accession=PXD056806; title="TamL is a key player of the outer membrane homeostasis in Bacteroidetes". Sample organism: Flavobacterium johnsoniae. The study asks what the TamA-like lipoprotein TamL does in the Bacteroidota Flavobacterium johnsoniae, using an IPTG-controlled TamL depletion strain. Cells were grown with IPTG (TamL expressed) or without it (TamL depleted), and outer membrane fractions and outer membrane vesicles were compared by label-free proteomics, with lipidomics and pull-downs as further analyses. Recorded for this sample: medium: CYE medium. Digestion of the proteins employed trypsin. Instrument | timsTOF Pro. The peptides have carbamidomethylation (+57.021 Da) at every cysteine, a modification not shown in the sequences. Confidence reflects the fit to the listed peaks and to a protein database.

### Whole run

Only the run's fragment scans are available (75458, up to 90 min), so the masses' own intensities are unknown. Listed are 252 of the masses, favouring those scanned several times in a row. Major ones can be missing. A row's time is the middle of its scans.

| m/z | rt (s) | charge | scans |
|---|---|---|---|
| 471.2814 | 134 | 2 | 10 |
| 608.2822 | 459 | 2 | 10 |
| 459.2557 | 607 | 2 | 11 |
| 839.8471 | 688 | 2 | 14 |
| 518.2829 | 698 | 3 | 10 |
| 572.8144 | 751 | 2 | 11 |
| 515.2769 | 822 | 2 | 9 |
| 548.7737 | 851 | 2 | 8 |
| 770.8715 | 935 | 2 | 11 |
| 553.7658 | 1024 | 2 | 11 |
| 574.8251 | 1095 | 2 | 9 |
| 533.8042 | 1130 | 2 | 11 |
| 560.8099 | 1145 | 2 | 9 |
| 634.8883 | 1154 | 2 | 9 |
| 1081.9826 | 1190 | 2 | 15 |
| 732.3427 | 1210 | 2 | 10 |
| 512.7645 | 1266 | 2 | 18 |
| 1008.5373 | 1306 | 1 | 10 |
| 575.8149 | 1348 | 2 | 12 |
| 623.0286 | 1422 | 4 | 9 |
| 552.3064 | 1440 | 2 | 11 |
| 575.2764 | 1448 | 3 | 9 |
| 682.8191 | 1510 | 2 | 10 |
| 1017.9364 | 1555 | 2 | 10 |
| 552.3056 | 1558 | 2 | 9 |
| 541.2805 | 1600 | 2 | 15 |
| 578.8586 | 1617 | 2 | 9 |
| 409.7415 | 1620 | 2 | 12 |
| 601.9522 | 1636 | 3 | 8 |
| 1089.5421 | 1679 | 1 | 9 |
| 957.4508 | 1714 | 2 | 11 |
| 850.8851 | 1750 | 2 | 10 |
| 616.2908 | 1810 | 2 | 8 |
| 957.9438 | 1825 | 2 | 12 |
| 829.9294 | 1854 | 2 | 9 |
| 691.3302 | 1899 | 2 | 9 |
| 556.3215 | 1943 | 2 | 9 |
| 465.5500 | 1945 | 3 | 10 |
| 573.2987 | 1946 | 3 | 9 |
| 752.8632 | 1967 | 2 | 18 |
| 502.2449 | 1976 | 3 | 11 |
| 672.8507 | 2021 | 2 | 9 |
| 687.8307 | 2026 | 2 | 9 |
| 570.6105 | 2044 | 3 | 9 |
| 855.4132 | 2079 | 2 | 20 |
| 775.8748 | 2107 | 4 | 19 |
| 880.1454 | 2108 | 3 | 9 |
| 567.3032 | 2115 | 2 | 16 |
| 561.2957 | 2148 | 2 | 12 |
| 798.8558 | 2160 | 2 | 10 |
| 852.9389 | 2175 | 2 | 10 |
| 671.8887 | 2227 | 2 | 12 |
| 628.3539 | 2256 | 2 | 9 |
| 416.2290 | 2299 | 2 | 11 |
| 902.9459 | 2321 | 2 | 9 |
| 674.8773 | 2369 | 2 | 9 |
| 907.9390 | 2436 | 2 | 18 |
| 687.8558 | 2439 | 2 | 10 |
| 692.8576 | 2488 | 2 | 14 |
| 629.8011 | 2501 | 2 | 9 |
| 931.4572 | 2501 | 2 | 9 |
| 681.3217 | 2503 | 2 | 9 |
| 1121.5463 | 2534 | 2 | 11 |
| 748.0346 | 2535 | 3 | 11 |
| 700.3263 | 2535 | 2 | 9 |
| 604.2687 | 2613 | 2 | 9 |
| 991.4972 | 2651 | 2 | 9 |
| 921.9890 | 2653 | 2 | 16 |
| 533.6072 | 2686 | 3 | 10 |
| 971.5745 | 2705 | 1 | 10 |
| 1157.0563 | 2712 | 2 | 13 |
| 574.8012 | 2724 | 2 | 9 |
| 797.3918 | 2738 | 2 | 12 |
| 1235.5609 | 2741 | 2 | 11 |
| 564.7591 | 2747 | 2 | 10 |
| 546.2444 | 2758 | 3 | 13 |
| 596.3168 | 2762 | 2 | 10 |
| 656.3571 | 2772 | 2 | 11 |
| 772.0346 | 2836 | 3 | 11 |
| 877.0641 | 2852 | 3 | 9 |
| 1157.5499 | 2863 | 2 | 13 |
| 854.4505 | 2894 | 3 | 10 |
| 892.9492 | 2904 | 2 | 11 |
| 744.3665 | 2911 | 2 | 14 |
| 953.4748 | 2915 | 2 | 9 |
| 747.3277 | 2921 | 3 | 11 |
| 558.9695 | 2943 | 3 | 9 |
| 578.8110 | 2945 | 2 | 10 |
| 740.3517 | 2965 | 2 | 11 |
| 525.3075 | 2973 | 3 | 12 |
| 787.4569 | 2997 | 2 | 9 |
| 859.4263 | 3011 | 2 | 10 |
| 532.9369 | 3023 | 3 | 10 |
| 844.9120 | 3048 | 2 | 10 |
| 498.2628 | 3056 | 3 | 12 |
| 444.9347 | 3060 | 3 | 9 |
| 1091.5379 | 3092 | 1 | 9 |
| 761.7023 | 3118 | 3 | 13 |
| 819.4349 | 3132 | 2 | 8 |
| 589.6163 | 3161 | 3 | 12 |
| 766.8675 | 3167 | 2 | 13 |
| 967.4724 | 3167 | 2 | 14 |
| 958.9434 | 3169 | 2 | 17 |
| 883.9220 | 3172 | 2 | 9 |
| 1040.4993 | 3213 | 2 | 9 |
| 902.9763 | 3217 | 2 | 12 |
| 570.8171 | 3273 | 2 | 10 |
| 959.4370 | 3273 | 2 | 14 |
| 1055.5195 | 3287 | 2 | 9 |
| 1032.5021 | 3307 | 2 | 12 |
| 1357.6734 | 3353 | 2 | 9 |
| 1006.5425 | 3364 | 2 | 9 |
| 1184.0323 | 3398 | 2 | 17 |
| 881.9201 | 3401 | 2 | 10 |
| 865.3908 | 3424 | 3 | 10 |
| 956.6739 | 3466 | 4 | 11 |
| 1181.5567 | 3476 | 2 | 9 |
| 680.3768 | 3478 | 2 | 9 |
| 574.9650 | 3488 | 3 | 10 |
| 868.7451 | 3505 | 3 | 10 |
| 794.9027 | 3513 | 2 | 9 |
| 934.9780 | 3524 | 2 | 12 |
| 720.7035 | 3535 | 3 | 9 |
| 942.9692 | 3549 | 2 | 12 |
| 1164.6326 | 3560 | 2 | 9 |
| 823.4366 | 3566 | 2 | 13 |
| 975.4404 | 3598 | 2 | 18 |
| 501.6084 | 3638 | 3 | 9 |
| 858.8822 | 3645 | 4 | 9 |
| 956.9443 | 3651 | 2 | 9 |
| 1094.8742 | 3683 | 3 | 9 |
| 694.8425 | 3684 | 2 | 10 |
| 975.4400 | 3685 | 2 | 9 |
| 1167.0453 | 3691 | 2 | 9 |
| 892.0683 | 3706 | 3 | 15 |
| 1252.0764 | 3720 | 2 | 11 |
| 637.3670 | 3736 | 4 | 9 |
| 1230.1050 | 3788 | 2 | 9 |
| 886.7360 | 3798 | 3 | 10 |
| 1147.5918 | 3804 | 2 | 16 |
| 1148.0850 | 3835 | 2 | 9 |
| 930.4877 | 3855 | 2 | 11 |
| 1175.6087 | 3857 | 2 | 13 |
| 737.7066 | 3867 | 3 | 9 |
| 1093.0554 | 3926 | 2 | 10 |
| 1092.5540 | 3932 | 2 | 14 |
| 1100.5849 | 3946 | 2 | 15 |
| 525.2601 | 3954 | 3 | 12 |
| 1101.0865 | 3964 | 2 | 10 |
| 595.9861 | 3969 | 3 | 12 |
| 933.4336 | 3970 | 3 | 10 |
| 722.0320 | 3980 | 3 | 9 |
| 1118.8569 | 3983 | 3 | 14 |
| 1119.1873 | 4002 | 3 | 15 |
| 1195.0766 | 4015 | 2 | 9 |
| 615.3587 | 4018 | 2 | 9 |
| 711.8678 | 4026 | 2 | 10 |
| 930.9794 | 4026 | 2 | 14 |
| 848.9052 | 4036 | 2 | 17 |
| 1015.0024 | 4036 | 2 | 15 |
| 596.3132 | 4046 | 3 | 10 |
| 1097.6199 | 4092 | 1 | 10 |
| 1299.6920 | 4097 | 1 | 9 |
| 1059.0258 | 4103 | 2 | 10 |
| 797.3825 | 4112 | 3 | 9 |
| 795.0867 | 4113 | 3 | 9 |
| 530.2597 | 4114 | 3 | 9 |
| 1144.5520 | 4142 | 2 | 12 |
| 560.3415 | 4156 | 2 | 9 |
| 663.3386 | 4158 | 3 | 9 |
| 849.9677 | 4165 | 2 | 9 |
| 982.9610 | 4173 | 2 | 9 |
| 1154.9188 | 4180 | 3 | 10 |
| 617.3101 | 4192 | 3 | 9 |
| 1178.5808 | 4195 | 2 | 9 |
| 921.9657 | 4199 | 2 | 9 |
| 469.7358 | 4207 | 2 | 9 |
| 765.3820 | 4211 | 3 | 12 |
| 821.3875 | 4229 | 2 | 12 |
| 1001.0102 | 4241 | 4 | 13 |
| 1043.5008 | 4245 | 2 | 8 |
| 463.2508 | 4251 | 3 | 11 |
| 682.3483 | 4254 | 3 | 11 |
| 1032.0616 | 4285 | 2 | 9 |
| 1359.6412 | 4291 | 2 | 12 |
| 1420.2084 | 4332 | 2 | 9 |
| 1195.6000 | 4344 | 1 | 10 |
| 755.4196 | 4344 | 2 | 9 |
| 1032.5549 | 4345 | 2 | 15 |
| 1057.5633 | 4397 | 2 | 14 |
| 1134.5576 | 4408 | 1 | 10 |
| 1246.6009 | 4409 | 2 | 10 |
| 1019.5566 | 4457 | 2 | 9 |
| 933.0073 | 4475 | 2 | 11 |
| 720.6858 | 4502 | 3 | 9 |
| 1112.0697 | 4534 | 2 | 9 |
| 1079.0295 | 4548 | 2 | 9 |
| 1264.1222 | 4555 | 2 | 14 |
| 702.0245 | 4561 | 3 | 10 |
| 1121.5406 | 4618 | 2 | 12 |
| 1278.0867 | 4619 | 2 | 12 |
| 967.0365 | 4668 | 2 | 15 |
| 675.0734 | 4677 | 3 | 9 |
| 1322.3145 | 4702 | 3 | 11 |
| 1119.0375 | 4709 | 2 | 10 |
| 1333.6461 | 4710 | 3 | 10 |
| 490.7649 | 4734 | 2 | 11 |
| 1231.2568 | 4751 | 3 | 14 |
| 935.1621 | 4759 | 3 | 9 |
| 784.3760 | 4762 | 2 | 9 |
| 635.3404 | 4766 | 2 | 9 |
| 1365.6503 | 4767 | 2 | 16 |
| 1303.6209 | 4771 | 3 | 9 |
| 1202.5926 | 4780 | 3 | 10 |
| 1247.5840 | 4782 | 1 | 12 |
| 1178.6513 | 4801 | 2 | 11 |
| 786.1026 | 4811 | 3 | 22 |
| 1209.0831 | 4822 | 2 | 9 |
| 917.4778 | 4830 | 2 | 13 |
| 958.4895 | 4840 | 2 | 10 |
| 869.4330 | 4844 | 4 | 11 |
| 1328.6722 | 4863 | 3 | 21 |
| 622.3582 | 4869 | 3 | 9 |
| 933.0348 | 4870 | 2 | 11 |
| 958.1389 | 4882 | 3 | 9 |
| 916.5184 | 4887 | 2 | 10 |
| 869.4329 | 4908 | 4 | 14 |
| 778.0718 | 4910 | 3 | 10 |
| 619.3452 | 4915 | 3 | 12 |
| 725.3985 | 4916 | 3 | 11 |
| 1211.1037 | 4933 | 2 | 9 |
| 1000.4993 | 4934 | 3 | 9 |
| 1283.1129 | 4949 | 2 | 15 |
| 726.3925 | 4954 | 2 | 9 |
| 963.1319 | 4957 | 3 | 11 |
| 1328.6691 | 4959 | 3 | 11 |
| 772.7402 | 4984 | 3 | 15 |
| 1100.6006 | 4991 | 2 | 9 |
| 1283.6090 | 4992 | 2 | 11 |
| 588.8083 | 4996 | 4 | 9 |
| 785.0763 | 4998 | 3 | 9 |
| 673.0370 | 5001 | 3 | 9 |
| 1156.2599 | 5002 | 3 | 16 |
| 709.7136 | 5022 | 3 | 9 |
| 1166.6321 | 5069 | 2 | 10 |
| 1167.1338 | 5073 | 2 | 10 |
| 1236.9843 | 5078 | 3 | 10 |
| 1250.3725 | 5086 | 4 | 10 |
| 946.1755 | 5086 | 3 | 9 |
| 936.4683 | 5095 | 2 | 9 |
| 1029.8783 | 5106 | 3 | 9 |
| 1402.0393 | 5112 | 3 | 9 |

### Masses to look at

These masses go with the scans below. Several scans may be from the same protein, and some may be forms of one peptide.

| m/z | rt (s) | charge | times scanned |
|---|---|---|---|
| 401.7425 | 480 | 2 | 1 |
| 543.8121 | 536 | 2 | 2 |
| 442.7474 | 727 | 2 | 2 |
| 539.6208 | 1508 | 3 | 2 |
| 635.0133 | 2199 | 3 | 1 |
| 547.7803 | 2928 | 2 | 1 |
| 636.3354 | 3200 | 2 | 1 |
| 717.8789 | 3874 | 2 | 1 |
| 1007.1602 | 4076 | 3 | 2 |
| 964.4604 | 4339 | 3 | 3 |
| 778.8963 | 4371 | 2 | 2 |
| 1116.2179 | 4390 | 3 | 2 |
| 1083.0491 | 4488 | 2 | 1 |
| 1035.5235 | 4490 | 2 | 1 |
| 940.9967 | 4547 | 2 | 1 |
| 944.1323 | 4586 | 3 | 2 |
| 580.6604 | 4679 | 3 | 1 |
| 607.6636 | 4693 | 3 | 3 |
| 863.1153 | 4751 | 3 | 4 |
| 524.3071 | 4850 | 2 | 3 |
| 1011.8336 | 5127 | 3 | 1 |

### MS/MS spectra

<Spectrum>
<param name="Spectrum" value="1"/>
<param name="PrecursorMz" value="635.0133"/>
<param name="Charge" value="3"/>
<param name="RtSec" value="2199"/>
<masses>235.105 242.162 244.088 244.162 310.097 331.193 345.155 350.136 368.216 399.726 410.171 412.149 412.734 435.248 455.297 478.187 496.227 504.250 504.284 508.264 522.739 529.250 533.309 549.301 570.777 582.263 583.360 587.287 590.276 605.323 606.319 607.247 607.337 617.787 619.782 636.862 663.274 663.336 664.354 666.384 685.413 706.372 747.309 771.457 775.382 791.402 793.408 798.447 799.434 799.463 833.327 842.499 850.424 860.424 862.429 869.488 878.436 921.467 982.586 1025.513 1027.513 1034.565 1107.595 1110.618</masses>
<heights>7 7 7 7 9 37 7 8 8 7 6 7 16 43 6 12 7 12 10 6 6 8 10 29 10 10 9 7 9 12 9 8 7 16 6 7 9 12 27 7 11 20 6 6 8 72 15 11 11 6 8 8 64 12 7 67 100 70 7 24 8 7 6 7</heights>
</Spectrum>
Fragment ions: y4+ (504.28), y5+ (605.32), y6+ (706.37), y7+ (793.41), y8+ (850.42), y9+ (921.47), y10+ (1034.57), b4+ (455.30), b5+ (583.36), b7+ (798.45), b7++ (399.73), b8+ (869.49), b8++ (435.25), b9+ (982.59), b11+ (1110.62), y7-H2O+ (775.38), b6-H2O+ (666.38)
Putative peptide: KIVNQTNALAGSTTESLR - 0.99
From: ATP-binding cassette, subfamily B (SAMN05444388_11398, A0A1M5UCF9)
Probable second peptide in the scan: AGDFSQNAFSPK [z=2] - y5+ (549.30), y7+ (791.40), y8+ (878.44), y9+ (1025.51)

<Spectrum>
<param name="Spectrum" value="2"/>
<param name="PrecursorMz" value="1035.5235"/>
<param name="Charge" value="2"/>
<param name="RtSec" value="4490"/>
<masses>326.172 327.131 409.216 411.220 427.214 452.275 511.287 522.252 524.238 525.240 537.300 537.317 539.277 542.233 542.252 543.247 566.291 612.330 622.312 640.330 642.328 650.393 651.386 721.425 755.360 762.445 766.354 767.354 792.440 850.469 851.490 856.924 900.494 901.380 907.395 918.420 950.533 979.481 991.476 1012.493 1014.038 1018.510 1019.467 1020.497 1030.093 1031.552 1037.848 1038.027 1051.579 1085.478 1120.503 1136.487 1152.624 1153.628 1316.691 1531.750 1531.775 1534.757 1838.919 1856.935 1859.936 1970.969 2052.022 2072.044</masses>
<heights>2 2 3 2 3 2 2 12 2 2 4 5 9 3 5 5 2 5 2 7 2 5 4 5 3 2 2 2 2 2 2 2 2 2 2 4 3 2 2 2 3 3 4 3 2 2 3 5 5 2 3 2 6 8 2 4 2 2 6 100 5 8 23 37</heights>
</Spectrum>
Fragment ions: y5+ (537.30), y6+ (650.39), y7+ (721.43), y9+ (950.53), y10+ (1051.58), y11+ (1152.62), y14+ (1531.78), y17+ (1856.94), y18+ (1970.97), b5+ (539.28), b6+ (640.33), b7+ (755.36), b8+ (918.42), b9+ (1019.47), b10+ (1120.50), y17-H2O+ (1838.92), b5-NH3+ (522.25), b6-H2O+ (622.31), b8-NH3+ (901.38), a5+ (511.29), a9+ (991.48), internal PDL (326.17), internal NPD (327.13), y11+ iso1 (1153.63)
Putative peptide: VNPDLTDYTTTQALSGVFK - 0.99
From: DUF4197 domain-containing protein (SAMN05444388_10568, A0A1M5NN67)

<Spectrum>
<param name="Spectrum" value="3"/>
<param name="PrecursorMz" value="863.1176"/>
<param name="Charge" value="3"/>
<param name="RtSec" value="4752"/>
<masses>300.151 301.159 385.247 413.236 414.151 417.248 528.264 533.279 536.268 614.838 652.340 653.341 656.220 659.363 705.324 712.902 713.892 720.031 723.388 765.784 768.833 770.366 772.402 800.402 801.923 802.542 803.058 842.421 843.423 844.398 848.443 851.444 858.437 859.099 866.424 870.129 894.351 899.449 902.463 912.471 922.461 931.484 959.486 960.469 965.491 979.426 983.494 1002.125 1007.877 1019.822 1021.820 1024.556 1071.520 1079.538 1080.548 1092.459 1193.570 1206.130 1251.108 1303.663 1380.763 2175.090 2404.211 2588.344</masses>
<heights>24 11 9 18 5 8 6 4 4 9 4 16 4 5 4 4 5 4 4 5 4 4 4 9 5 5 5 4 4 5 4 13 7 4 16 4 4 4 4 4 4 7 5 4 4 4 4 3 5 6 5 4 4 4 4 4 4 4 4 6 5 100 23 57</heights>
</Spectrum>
Fragment ions: y3+ (417.25), y5+ (659.36), y10++ (653.34), y15++ (931.48), y18+ (2175.09), b3+ (300.15), b4+ (413.24), y4-H2O+ (528.26), y15-H2O++ (922.46), y18-NH3++ (1079.54), y20-NH3++ (1193.57)
Putative peptide: IADIPESTMKPVIEEFQIELER - 0.90
From: Phospholipid/glycerol acyltransferase (Fjoh_0833, A5FLQ1)

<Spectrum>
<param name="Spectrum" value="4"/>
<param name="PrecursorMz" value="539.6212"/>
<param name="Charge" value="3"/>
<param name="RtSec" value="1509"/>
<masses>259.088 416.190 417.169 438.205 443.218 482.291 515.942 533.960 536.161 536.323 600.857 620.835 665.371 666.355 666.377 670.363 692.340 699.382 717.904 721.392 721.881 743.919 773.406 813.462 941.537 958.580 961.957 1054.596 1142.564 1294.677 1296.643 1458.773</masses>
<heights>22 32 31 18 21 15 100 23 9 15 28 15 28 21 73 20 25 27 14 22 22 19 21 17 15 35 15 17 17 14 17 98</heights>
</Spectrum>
Fragment ions: y8+ (958.58), y9++ (536.32), y10++ (600.86), y11++ (665.37), y12+ (1458.77), y13++ (773.41), y13+++ (515.94), b4+ (417.17), y6-H2O+ (699.38), y7-NH3+ (813.46), y8-NH3+ (941.54), y12-NH3++ (721.39)
Putative peptide: ASEEEIKLREDVAK - 0.90
From: Peptidase (SAMN05444388_101921, A0A1M5HMD2)

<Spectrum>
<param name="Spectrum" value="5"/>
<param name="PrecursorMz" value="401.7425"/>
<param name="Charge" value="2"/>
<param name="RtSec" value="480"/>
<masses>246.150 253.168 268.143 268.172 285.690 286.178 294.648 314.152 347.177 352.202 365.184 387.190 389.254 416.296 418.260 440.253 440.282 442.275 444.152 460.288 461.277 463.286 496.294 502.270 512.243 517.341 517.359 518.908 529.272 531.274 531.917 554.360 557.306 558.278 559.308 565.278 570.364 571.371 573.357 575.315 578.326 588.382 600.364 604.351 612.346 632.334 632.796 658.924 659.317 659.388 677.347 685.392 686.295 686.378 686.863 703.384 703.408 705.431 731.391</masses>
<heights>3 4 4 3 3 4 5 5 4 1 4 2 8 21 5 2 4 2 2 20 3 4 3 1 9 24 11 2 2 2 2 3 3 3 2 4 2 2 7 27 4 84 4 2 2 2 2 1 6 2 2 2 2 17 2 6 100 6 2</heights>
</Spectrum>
Fragment ions: y3+ (416.30), y4+ (517.34), y5+ (588.38), y6+ (703.41), y6++ (352.20), b4+ (387.19), y5-H2O+ (570.36), y5-H2O++ (285.69), y5-NH3++ (286.18), y6-H2O+ (685.39), y6-NH3+ (686.38), internal ATLR (442.28)
Putative peptide: VDATLRK - 0.90
From: DUF4197 domain-containing protein (SAMN05444388_10568, A0A1M5NN67)

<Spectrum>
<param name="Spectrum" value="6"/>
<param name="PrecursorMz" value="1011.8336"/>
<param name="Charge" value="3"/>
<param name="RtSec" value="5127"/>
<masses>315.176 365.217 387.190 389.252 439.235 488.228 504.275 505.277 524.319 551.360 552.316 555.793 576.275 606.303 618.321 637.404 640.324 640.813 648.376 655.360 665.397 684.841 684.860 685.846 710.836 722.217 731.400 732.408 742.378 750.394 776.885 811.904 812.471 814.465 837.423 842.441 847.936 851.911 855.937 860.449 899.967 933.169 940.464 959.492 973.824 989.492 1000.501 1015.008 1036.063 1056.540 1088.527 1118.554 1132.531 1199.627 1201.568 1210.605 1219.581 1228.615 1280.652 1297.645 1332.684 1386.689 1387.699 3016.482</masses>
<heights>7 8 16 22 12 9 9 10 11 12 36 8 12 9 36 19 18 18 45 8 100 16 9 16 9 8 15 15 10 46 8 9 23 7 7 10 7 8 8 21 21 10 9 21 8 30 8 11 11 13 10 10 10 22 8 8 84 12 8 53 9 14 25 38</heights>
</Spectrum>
Fragment ions: y3+ (389.25), y4+ (504.28), y5+ (618.32), y6+ (731.40), y7+ (860.45), y8+ (989.49), y9+ (1118.55), y10+ (1219.58), y11+ (1332.68), y26+++ (973.82), b4+ (439.24), b5+ (552.32), b6+ (665.40), b7+ (812.47), b9+ (1056.54), b11+ (1228.62), b13+ (1386.69), y7-H2O+ (842.44), y10-H2O+ (1201.57), b6-NH3+ (648.38), b11-H2O+ (1210.61), b12-H2O+ (1297.65), a5+ (524.32), a6+ (637.40), internal SALD (387.19), internal PNLLI (551.36)
Putative peptide: NPNLLIFDEATSALDSITEEEINDTIR - 0.99
From: ATP-binding cassette, subfamily B (SAMN05444388_11398, A0A1M5UCF9)

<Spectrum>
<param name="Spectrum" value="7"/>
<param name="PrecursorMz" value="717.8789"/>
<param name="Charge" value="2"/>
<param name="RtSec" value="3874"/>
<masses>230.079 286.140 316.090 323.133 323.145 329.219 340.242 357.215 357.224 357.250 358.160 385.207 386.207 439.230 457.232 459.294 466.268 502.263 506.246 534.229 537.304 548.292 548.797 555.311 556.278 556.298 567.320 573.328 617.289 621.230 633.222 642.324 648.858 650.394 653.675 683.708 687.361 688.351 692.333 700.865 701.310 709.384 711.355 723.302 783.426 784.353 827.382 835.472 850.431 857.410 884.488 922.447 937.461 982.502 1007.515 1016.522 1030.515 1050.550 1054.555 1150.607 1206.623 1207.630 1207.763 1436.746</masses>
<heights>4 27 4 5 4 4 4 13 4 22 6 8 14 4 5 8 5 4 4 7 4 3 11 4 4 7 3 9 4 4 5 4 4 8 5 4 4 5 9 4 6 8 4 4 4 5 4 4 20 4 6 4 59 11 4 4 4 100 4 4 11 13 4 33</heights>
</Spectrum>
Fragment ions: y3+ (357.25), y5+ (573.33), y6+ (687.36), y7+ (850.43), y8+ (937.46), y9+ (1050.55), y11+ (1206.62), b3+ (286.14), b4+ (385.21), y5-H2O+ (555.31), y5-NH3+ (556.30), b6-H2O+ (567.32), a4+ (357.22), internal ND (230.08), y11+ iso1 (1207.63)
Putative peptide: DIGVISYNDTPLK - 0.99
From: Transcriptional regulator, GntR family (SAMN05444388_11287, A0A1M6Z887)

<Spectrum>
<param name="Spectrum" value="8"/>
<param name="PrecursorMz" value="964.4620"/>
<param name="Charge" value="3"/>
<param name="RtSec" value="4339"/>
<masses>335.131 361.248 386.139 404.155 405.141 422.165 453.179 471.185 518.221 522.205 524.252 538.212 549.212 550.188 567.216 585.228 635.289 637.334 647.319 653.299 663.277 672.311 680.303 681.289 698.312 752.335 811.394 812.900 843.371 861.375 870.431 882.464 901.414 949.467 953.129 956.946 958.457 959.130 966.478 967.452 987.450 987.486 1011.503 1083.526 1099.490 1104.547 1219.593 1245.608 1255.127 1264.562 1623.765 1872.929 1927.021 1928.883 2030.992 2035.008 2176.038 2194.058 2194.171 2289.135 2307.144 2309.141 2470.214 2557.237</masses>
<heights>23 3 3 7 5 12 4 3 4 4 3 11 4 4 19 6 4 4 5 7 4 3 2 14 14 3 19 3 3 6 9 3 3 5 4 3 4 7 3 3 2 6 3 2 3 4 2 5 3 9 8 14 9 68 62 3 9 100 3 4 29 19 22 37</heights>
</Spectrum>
Fragment ions: y3+ (361.25), y7+ (882.46), y8+ (1011.50), y10+ (1245.61), y17+ (1872.93), y18++ (987.49), y19+ (2030.99), y20+ (2194.06), y21+ (2307.14), y22+ (2470.21), y23+ (2557.24), b3+ (335.13), b4+ (422.17), b5+ (585.23), b6+ (698.31), b7+ (861.38), y20-H2O+ (2176.04), y21-H2O+ (2289.14), b4-H2O+ (404.16), b4-NH3+ (405.14), b5-H2O+ (567.22), b6-H2O+ (680.30), b6-NH3+ (681.29), b7-H2O+ (843.37), parent-H2O+++ (958.46), internal GYSY (471.19)
Putative peptide: NGYSYIYGTGDAATVLYAEDKYDITK - 0.90
From: Periplasmic chaperone for outer membrane proteins Skp (SAMN05444388_108179, A0A1M5RKK8)

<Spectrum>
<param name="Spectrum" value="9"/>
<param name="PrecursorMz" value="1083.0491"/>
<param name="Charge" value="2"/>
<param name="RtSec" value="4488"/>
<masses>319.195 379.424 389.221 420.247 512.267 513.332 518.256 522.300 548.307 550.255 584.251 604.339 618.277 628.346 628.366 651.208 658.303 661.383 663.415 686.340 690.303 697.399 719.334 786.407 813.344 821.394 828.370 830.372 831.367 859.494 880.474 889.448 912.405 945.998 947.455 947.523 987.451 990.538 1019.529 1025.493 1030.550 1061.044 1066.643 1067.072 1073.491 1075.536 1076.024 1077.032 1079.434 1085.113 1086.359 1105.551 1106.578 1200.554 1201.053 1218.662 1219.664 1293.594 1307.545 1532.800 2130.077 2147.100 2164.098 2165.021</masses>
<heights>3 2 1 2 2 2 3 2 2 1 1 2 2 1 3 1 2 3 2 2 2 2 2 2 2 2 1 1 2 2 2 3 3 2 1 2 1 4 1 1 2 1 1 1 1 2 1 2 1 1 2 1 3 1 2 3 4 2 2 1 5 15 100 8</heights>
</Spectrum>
Fragment ions: -
Putative peptide: no reliable match

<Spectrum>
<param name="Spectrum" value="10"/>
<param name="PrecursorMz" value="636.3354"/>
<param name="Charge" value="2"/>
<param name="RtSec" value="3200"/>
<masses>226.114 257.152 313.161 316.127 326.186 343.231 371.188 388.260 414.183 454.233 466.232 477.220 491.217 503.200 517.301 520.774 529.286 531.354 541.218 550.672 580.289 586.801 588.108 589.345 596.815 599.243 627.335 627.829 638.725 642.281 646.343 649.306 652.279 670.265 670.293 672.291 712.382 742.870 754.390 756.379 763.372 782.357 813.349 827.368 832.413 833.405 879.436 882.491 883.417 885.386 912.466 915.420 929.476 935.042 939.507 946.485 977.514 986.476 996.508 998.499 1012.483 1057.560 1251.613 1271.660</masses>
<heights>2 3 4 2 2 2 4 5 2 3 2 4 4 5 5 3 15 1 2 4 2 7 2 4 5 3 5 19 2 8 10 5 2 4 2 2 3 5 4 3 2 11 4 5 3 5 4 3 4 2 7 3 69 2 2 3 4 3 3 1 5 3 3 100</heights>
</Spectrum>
Fragment ions: y4+ (388.26), y5+ (517.30), y6+ (646.34), y7+ (832.41), y8+ (929.48), y9+ (1057.56), y9++ (529.29), y10++ (586.80), b9+ (1012.48), y9-NH3++ (520.77), parent-H2O++ (627.34), parent-NH3++ (627.83), parent+ (1271.66)
Putative peptide: VDKPWEEGALK - 0.99
From: Phospholipid/glycerol acyltransferase (Fjoh_0833, A5FLQ1)

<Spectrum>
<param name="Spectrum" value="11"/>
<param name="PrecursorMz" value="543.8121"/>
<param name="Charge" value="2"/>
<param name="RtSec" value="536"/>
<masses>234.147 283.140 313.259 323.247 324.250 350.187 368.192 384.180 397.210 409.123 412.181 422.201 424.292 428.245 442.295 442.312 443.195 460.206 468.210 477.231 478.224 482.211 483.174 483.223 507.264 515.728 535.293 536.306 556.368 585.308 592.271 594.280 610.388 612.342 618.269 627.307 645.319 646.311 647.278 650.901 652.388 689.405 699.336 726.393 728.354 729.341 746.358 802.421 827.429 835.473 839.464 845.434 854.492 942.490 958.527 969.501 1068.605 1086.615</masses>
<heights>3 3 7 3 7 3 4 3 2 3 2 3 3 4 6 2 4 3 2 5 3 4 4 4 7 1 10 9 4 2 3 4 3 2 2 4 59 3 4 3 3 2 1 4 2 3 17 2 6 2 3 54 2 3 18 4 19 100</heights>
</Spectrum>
Fragment ions: y2+ (234.15), y4+ (477.23), y6+ (645.32), y7+ (746.36), y8+ (845.43), y9+ (958.53), b4+ (442.30), b6+ (610.39), y4-NH3+ (460.21), y6-H2O+ (627.31), y7-H2O+ (728.35), y7-NH3+ (729.34), y8-H2O+ (827.43), b3-H2O+ (323.25), b4-H2O+ (424.29), b8-H2O+ (835.47), a3+ (313.26), parent-NH3++ (535.29), parent+ (1086.62), internal PAN (283.14), internal PANE (412.18)
Putative peptide: KIVTPANESK - 0.99
From: Phospholipid/glycerol acyltransferase (Fjoh_0833, A5FLQ1)

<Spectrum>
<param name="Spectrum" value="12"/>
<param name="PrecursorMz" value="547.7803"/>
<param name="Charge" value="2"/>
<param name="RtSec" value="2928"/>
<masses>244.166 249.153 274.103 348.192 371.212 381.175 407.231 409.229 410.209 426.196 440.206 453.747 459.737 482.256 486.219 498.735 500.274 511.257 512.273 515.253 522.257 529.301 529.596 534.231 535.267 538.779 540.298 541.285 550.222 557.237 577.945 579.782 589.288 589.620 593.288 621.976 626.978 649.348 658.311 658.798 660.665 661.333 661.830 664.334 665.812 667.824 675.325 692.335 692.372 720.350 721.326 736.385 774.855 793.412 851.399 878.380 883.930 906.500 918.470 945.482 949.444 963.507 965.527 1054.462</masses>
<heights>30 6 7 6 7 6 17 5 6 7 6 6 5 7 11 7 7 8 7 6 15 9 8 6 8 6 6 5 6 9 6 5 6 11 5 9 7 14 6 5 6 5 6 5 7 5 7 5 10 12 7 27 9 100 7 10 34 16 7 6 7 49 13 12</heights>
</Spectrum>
Fragment ions: y2+ (244.17), y3+ (407.23), y5+ (649.35), y6+ (736.39), y7+ (793.41), y8+ (906.50), y8++ (453.75), y9+ (963.51), y9++ (482.26), b8+ (851.40), b6-H2O+ (557.24), parent-H2O++ (538.78), internal GSE (274.10)
Putative peptide: MGLGSEIYPK - 0.99
From: Phospholipid/glycerol acyltransferase (Fjoh_0833, A5FLQ1)

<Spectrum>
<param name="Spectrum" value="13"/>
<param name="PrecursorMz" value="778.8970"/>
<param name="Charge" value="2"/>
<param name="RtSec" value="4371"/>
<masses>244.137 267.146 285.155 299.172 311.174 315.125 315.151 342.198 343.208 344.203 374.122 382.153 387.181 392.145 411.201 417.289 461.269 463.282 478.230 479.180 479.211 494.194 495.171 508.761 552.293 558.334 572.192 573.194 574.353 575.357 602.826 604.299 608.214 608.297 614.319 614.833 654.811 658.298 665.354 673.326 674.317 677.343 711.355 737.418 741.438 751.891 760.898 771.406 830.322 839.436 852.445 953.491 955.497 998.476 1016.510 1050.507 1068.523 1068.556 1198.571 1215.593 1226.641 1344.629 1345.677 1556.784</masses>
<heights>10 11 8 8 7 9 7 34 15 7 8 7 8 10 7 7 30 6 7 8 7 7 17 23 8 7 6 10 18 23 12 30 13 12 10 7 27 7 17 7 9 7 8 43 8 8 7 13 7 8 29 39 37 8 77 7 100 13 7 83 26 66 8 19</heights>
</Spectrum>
Fragment ions: y4+ (461.27), y5+ (574.35), y6+ (737.42), y7+ (852.45), y8+ (953.49), y9+ (1068.52), y10+ (1215.59), y10++ (608.30), y11+ (1344.63), b3+ (342.20), b5+ (604.30), y9-H2O+ (1050.51), y10-NH3+ (1198.57), parent+ (1556.78), internal EFD (392.15), internal YINS (478.23), internal FDTD (479.18), internal DTDY (495.17)
Putative peptide: VIEFDTDYINSLK - 0.99
From: Uncharacterized protein (SAMN05444388_102620, A0A1M5JN60)

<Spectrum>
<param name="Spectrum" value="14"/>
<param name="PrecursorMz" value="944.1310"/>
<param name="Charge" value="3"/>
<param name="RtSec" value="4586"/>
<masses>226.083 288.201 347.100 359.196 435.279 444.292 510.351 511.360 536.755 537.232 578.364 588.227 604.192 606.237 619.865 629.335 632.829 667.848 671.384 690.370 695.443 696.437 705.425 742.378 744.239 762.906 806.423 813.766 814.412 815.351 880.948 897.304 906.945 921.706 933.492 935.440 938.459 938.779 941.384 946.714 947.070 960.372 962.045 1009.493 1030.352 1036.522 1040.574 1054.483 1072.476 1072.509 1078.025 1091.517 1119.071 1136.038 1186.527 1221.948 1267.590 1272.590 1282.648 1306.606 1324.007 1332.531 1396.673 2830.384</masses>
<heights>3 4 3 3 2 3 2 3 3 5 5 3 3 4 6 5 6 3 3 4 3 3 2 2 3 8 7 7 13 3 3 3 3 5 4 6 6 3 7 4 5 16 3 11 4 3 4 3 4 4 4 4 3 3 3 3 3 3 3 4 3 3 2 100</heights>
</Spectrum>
Fragment ions: y2+ (288.20), y3+ (435.28), y6+ (814.41), y8+ (1072.51), y8++ (536.76), y10+ (1306.61), b7+ (695.44), b12+ (1282.65), b14++ (762.91), b15++ (806.42), y8-H2O+ (1054.48), b6-H2O+ (578.36), b12-H2O++ (632.83), parent-NH3+++ (938.46), parent+ (2830.38)
Putative peptide: IGKPISVSEQNEIESFEEYSEFLR - 0.90
From: Phospholipid/glycerol acyltransferase (Fjoh_0833, A5FLQ1)

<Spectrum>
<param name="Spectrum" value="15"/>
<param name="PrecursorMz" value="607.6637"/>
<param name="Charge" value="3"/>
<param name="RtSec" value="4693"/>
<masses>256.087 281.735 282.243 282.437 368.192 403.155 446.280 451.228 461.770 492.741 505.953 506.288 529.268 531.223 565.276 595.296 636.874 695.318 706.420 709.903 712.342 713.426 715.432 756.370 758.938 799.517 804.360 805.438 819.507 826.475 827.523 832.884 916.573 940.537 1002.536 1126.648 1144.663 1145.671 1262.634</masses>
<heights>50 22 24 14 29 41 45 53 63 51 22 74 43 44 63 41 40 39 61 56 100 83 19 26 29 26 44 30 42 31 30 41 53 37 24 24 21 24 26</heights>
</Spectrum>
Fragment ions: y3+ (446.28), y5+ (706.42), y6+ (819.51), y7+ (916.57), y9+ (1144.66), y10++ (636.87), b10+ (1262.63), b3-H2O+ (403.16), b4-H2O+ (531.22), b6-H2O+ (756.37), b8-H2O++ (492.74), y9+ iso1 (1145.67)
Putative peptide: EYQQKPMPLFLLWK - 0.99
From: Phospholipid/glycerol acyltransferase (Fjoh_0833, A5FLQ1)

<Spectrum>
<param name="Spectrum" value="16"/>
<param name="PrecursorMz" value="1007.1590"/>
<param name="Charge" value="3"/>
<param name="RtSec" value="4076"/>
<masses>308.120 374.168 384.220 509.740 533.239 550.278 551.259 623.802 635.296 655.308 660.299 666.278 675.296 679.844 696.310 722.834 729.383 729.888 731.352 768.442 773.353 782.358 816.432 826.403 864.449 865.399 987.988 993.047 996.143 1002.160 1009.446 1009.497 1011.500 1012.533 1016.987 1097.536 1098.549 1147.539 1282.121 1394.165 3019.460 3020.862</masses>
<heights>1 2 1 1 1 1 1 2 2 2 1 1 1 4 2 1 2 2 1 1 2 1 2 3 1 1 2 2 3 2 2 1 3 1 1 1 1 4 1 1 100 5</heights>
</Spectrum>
Fragment ions: y6++ (384.22), y8+ (1011.50), y11++ (679.84), y12++ (729.38), y20++ (1097.54), b7+ (826.40), b10+ (1147.54), b12++ (660.30), y7-H2O+ (864.45), b5-NH3+ (533.24), b6-NH3+ (696.31), b14-NH3++ (722.83), b15-NH3++ (773.35), parent+ (3019.46), y12++ iso1 (729.89)
Putative peptide: KNGYSYIYGTGDAATVLYAEDKYDITK - 0.90
From: Periplasmic chaperone for outer membrane proteins Skp (SAMN05444388_108179, A0A1M5RKK8)

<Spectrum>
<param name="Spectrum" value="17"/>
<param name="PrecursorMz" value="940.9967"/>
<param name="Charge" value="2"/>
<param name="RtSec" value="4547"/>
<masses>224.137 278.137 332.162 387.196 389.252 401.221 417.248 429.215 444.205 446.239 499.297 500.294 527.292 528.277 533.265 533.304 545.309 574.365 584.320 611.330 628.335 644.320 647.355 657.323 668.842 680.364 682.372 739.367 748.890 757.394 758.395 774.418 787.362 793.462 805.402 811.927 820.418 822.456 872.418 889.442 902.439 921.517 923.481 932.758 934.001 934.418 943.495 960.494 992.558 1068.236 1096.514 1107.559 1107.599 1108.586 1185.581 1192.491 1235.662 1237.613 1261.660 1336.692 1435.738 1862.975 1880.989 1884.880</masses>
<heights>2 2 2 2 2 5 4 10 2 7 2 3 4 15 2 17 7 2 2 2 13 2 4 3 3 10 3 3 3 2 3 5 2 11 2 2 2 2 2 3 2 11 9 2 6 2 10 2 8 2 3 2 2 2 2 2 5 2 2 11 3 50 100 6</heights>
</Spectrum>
Fragment ions: y3+ (389.25), y5+ (533.30), y6+ (680.36), y7+ (793.46), y8+ (921.52), y9+ (992.56), y10+ (1107.60), y11+ (1235.66), y12+ (1336.69), y12++ (668.84), y15++ (820.42), b4+ (446.24), b5+ (545.31), b7+ (774.42), b8+ (889.44), b9+ (960.49), b13+ (1435.74), y15-NH3++ (811.93), b2-H2O+ (224.14), b4-NH3+ (429.22), b5-H2O+ (527.29), b5-NH3+ (528.28), b6-H2O+ (628.34), b7-NH3+ (757.39), b8-NH3+ (872.42), parent+ (1880.99)
Putative peptide: QLGFVTQDAQLFSGTIR - 0.99
From: ATP-binding cassette, subfamily B (SAMN05444388_11398, A0A1M5UCF9)

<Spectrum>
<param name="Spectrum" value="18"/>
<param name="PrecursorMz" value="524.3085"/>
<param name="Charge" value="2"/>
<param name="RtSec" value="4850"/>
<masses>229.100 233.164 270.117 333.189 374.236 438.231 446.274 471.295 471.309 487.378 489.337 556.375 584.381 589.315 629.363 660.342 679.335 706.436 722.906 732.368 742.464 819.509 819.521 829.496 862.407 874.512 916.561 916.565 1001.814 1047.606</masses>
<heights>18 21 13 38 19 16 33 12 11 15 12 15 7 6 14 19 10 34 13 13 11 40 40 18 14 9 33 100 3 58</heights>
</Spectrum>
Against scan 15, the neutral mass is about 773.37 Da lighter. The peaks in common include that scan's y3+, y5+, y6+ and y7+.
Fragment ions: y2+ (333.19), y3+ (446.27), y5+ (706.44), y6+ (819.51), y7+ (916.57), b2+ (229.10), parent+ (1047.61), internal PLFL (471.30), internal PLFLL (584.38)
Putative peptide: MPLFLLWK - 0.99
From: Phospholipid/glycerol acyltransferase (Fjoh_0833, A5FLQ1)

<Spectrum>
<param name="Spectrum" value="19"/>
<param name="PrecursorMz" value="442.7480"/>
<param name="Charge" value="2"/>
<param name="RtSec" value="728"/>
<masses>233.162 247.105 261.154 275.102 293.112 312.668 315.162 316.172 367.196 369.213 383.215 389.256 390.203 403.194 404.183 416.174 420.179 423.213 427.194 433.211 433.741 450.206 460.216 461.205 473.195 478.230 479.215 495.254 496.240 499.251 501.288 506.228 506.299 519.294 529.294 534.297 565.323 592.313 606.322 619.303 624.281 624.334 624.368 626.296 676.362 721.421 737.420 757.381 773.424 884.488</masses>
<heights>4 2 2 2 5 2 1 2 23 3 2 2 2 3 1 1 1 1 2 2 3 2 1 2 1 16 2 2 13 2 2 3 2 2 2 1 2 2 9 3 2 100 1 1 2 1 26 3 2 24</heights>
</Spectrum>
Fragment ions: y3+ (367.20), y4+ (496.24), y5+ (624.33), y5++ (312.67), y6+ (737.42), y6++ (369.21), b3+ (389.26), y4-H2O+ (478.23), y4-NH3+ (479.22), y5-H2O+ (606.32), a2+ (233.16), parent-H2O++ (433.74), parent+ (884.49), internal EY-H2O (275.10), internal EY (293.11)
Putative peptide: FIKEYGK - 0.95
From: Periplasmic chaperone for outer membrane proteins Skp (SAMN05444388_108179, A0A1M5RKK8)

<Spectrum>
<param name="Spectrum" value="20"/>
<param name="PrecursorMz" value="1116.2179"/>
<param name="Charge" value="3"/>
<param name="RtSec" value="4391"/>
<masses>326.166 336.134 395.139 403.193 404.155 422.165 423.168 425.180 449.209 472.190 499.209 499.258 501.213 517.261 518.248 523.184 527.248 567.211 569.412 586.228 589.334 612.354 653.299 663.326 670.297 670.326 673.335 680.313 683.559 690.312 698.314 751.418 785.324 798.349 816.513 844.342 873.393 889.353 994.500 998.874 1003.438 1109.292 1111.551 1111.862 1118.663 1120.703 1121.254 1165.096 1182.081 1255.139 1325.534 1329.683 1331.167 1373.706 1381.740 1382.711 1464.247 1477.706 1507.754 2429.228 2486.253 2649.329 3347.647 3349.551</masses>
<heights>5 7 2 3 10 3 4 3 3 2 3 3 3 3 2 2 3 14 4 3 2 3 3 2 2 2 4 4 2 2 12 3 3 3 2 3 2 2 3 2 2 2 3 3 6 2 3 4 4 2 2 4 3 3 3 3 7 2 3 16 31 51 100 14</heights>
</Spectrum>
Compared with scan 8, the neutral mass is about 455.27 Da heavier. Shared peaks include scan 8's b4+ and b6+. Shifted by that mass: that scan's y3+ to 816.51 (y7+ here), y19+ to 2486.25 (y23+ here), y20+ to 2649.33 (y24+ here).
Fragment ions: y7+ (816.51), y22+ (2429.23), y23+ (2486.25), y24+ (2649.33), b4+ (422.17), b6+ (698.31), b4-H2O+ (404.16), b5-H2O+ (567.21), b7-NH3+ (844.34), internal YSYI (527.25)
Putative peptide: NGYSYIYGTGDAATVLYAEDKYDITKEVVK - 0.60
From: Periplasmic chaperone for outer membrane proteins Skp (SAMN05444388_108179, A0A1M5RKK8), if the peptide is right

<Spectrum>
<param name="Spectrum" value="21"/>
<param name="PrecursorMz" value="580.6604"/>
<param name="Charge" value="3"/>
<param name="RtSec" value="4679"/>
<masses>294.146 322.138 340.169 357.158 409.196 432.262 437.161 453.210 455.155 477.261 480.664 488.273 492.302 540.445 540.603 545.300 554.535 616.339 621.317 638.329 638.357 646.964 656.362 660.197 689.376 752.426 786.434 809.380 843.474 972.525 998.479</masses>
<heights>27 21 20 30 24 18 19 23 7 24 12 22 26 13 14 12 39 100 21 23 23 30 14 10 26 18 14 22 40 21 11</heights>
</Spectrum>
Fragment ions: y5+ (545.30), y6+ (616.34), y8+ (843.47), b6+ (656.36), b6-H2O+ (638.36), b7-NH3+ (752.43)
Putative peptide: QIVDSILQNIANGNLK - 0.90
From: Transcriptional regulator, GntR family (SAMN05444388_11287, A0A1M6Z887)

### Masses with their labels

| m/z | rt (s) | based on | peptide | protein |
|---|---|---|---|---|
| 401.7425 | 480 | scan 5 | VDATLRK | DUF4197 domain-containing protein (A0A1M5NN67) |
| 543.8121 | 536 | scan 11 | KIVTPANESK | Phospholipid/glycerol acyltransferase (A5FLQ1) |
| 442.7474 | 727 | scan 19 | FIKEYGK | Periplasmic chaperone for outer membrane proteins Skp (A0A1M5RKK8) |
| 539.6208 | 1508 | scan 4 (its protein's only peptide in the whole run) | ASEEEIKLREDVAK | Peptidase (A0A1M5HMD2) (rests on one peptide) |
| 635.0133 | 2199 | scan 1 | KIVNQTNALAGSTTESLR | ATP-binding cassette, subfamily B (A0A1M5UCF9) |
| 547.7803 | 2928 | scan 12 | MGLGSEIYPK | Phospholipid/glycerol acyltransferase (A5FLQ1) |
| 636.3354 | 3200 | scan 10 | VDKPWEEGALK | Phospholipid/glycerol acyltransferase (A5FLQ1) |
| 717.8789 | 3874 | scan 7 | DIGVISYNDTPLK | Transcriptional regulator, GntR family (A0A1M6Z887) |
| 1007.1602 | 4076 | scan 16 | KNGYSYIYGTGDAATVLYAEDKYDITK | Periplasmic chaperone for outer membrane proteins Skp (A0A1M5RKK8) |
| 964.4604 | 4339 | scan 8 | NGYSYIYGTGDAATVLYAEDKYDITK | Periplasmic chaperone for outer membrane proteins Skp (A0A1M5RKK8) |
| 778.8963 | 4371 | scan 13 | VIEFDTDYINSLK | Uncharacterized protein (A0A1M5JN60) |
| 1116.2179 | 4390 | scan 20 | NGYSYIYGTGDAATVLYAEDKYDITKEVVK (uncertain) | Periplasmic chaperone for outer membrane proteins Skp (A0A1M5RKK8), if the peptide is right |
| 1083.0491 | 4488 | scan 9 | no label | - |
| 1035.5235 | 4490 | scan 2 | VNPDLTDYTTTQALSGVFK | DUF4197 domain-containing protein (A0A1M5NN67) |
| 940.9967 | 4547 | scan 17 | QLGFVTQDAQLFSGTIR | ATP-binding cassette, subfamily B (A0A1M5UCF9) |
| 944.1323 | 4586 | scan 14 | IGKPISVSEQNEIESFEEYSEFLR | Phospholipid/glycerol acyltransferase (A5FLQ1) |
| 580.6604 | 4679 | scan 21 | QIVDSILQNIANGNLK | Transcriptional regulator, GntR family (A0A1M6Z887) |
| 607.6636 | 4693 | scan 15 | EYQQKPMPLFLLWK | Phospholipid/glycerol acyltransferase (A5FLQ1) |
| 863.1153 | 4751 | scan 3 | IADIPESTMKPVIEEFQIELER | Phospholipid/glycerol acyltransferase (A5FLQ1) |
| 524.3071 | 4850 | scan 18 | MPLFLLWK | Phospholipid/glycerol acyltransferase (A5FLQ1) |
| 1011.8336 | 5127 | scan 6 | NPNLLIFDEATSALDSITEEEINDTIR | ATP-binding cassette, subfamily B (A0A1M5UCF9) |

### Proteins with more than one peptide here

- Scans 1, 6 and 17: 3 peptides of ATP-binding cassette, subfamily B (SAMN05444388_11398, A0A1M5UCF9). These scans cover residues 192-209, 415-431 and 494-520 of its 581 residues.
- Scans 2 and 5: 2 peptides of DUF4197 domain-containing protein (SAMN05444388_10568, A0A1M5NN67). These scans cover residues 83-89 and 190-208 of its 239 residues.
- Scans 3, 10, 11, 12, 14, 15 and 18: 7 peptides of Phospholipid/glycerol acyltransferase (Fjoh_0833, A5FLQ1). These scans cover residues 176-186, 239-262, 292-301, 386-395, 431-444 and 572-593 of its 600 residues.
- Scans 7 and 21: 2 peptides of Transcriptional regulator, GntR family (SAMN05444388_11287, A0A1M6Z887). These scans cover residues 18-33 and 291-303 of its 346 residues.
- Scans 8, 16 and 19: 3 peptides of Periplasmic chaperone for outer membrane proteins Skp (SAMN05444388_108179, A0A1M5RKK8). These scans cover residues 130-163 of its 192 residues. Scan 20 may belong here too.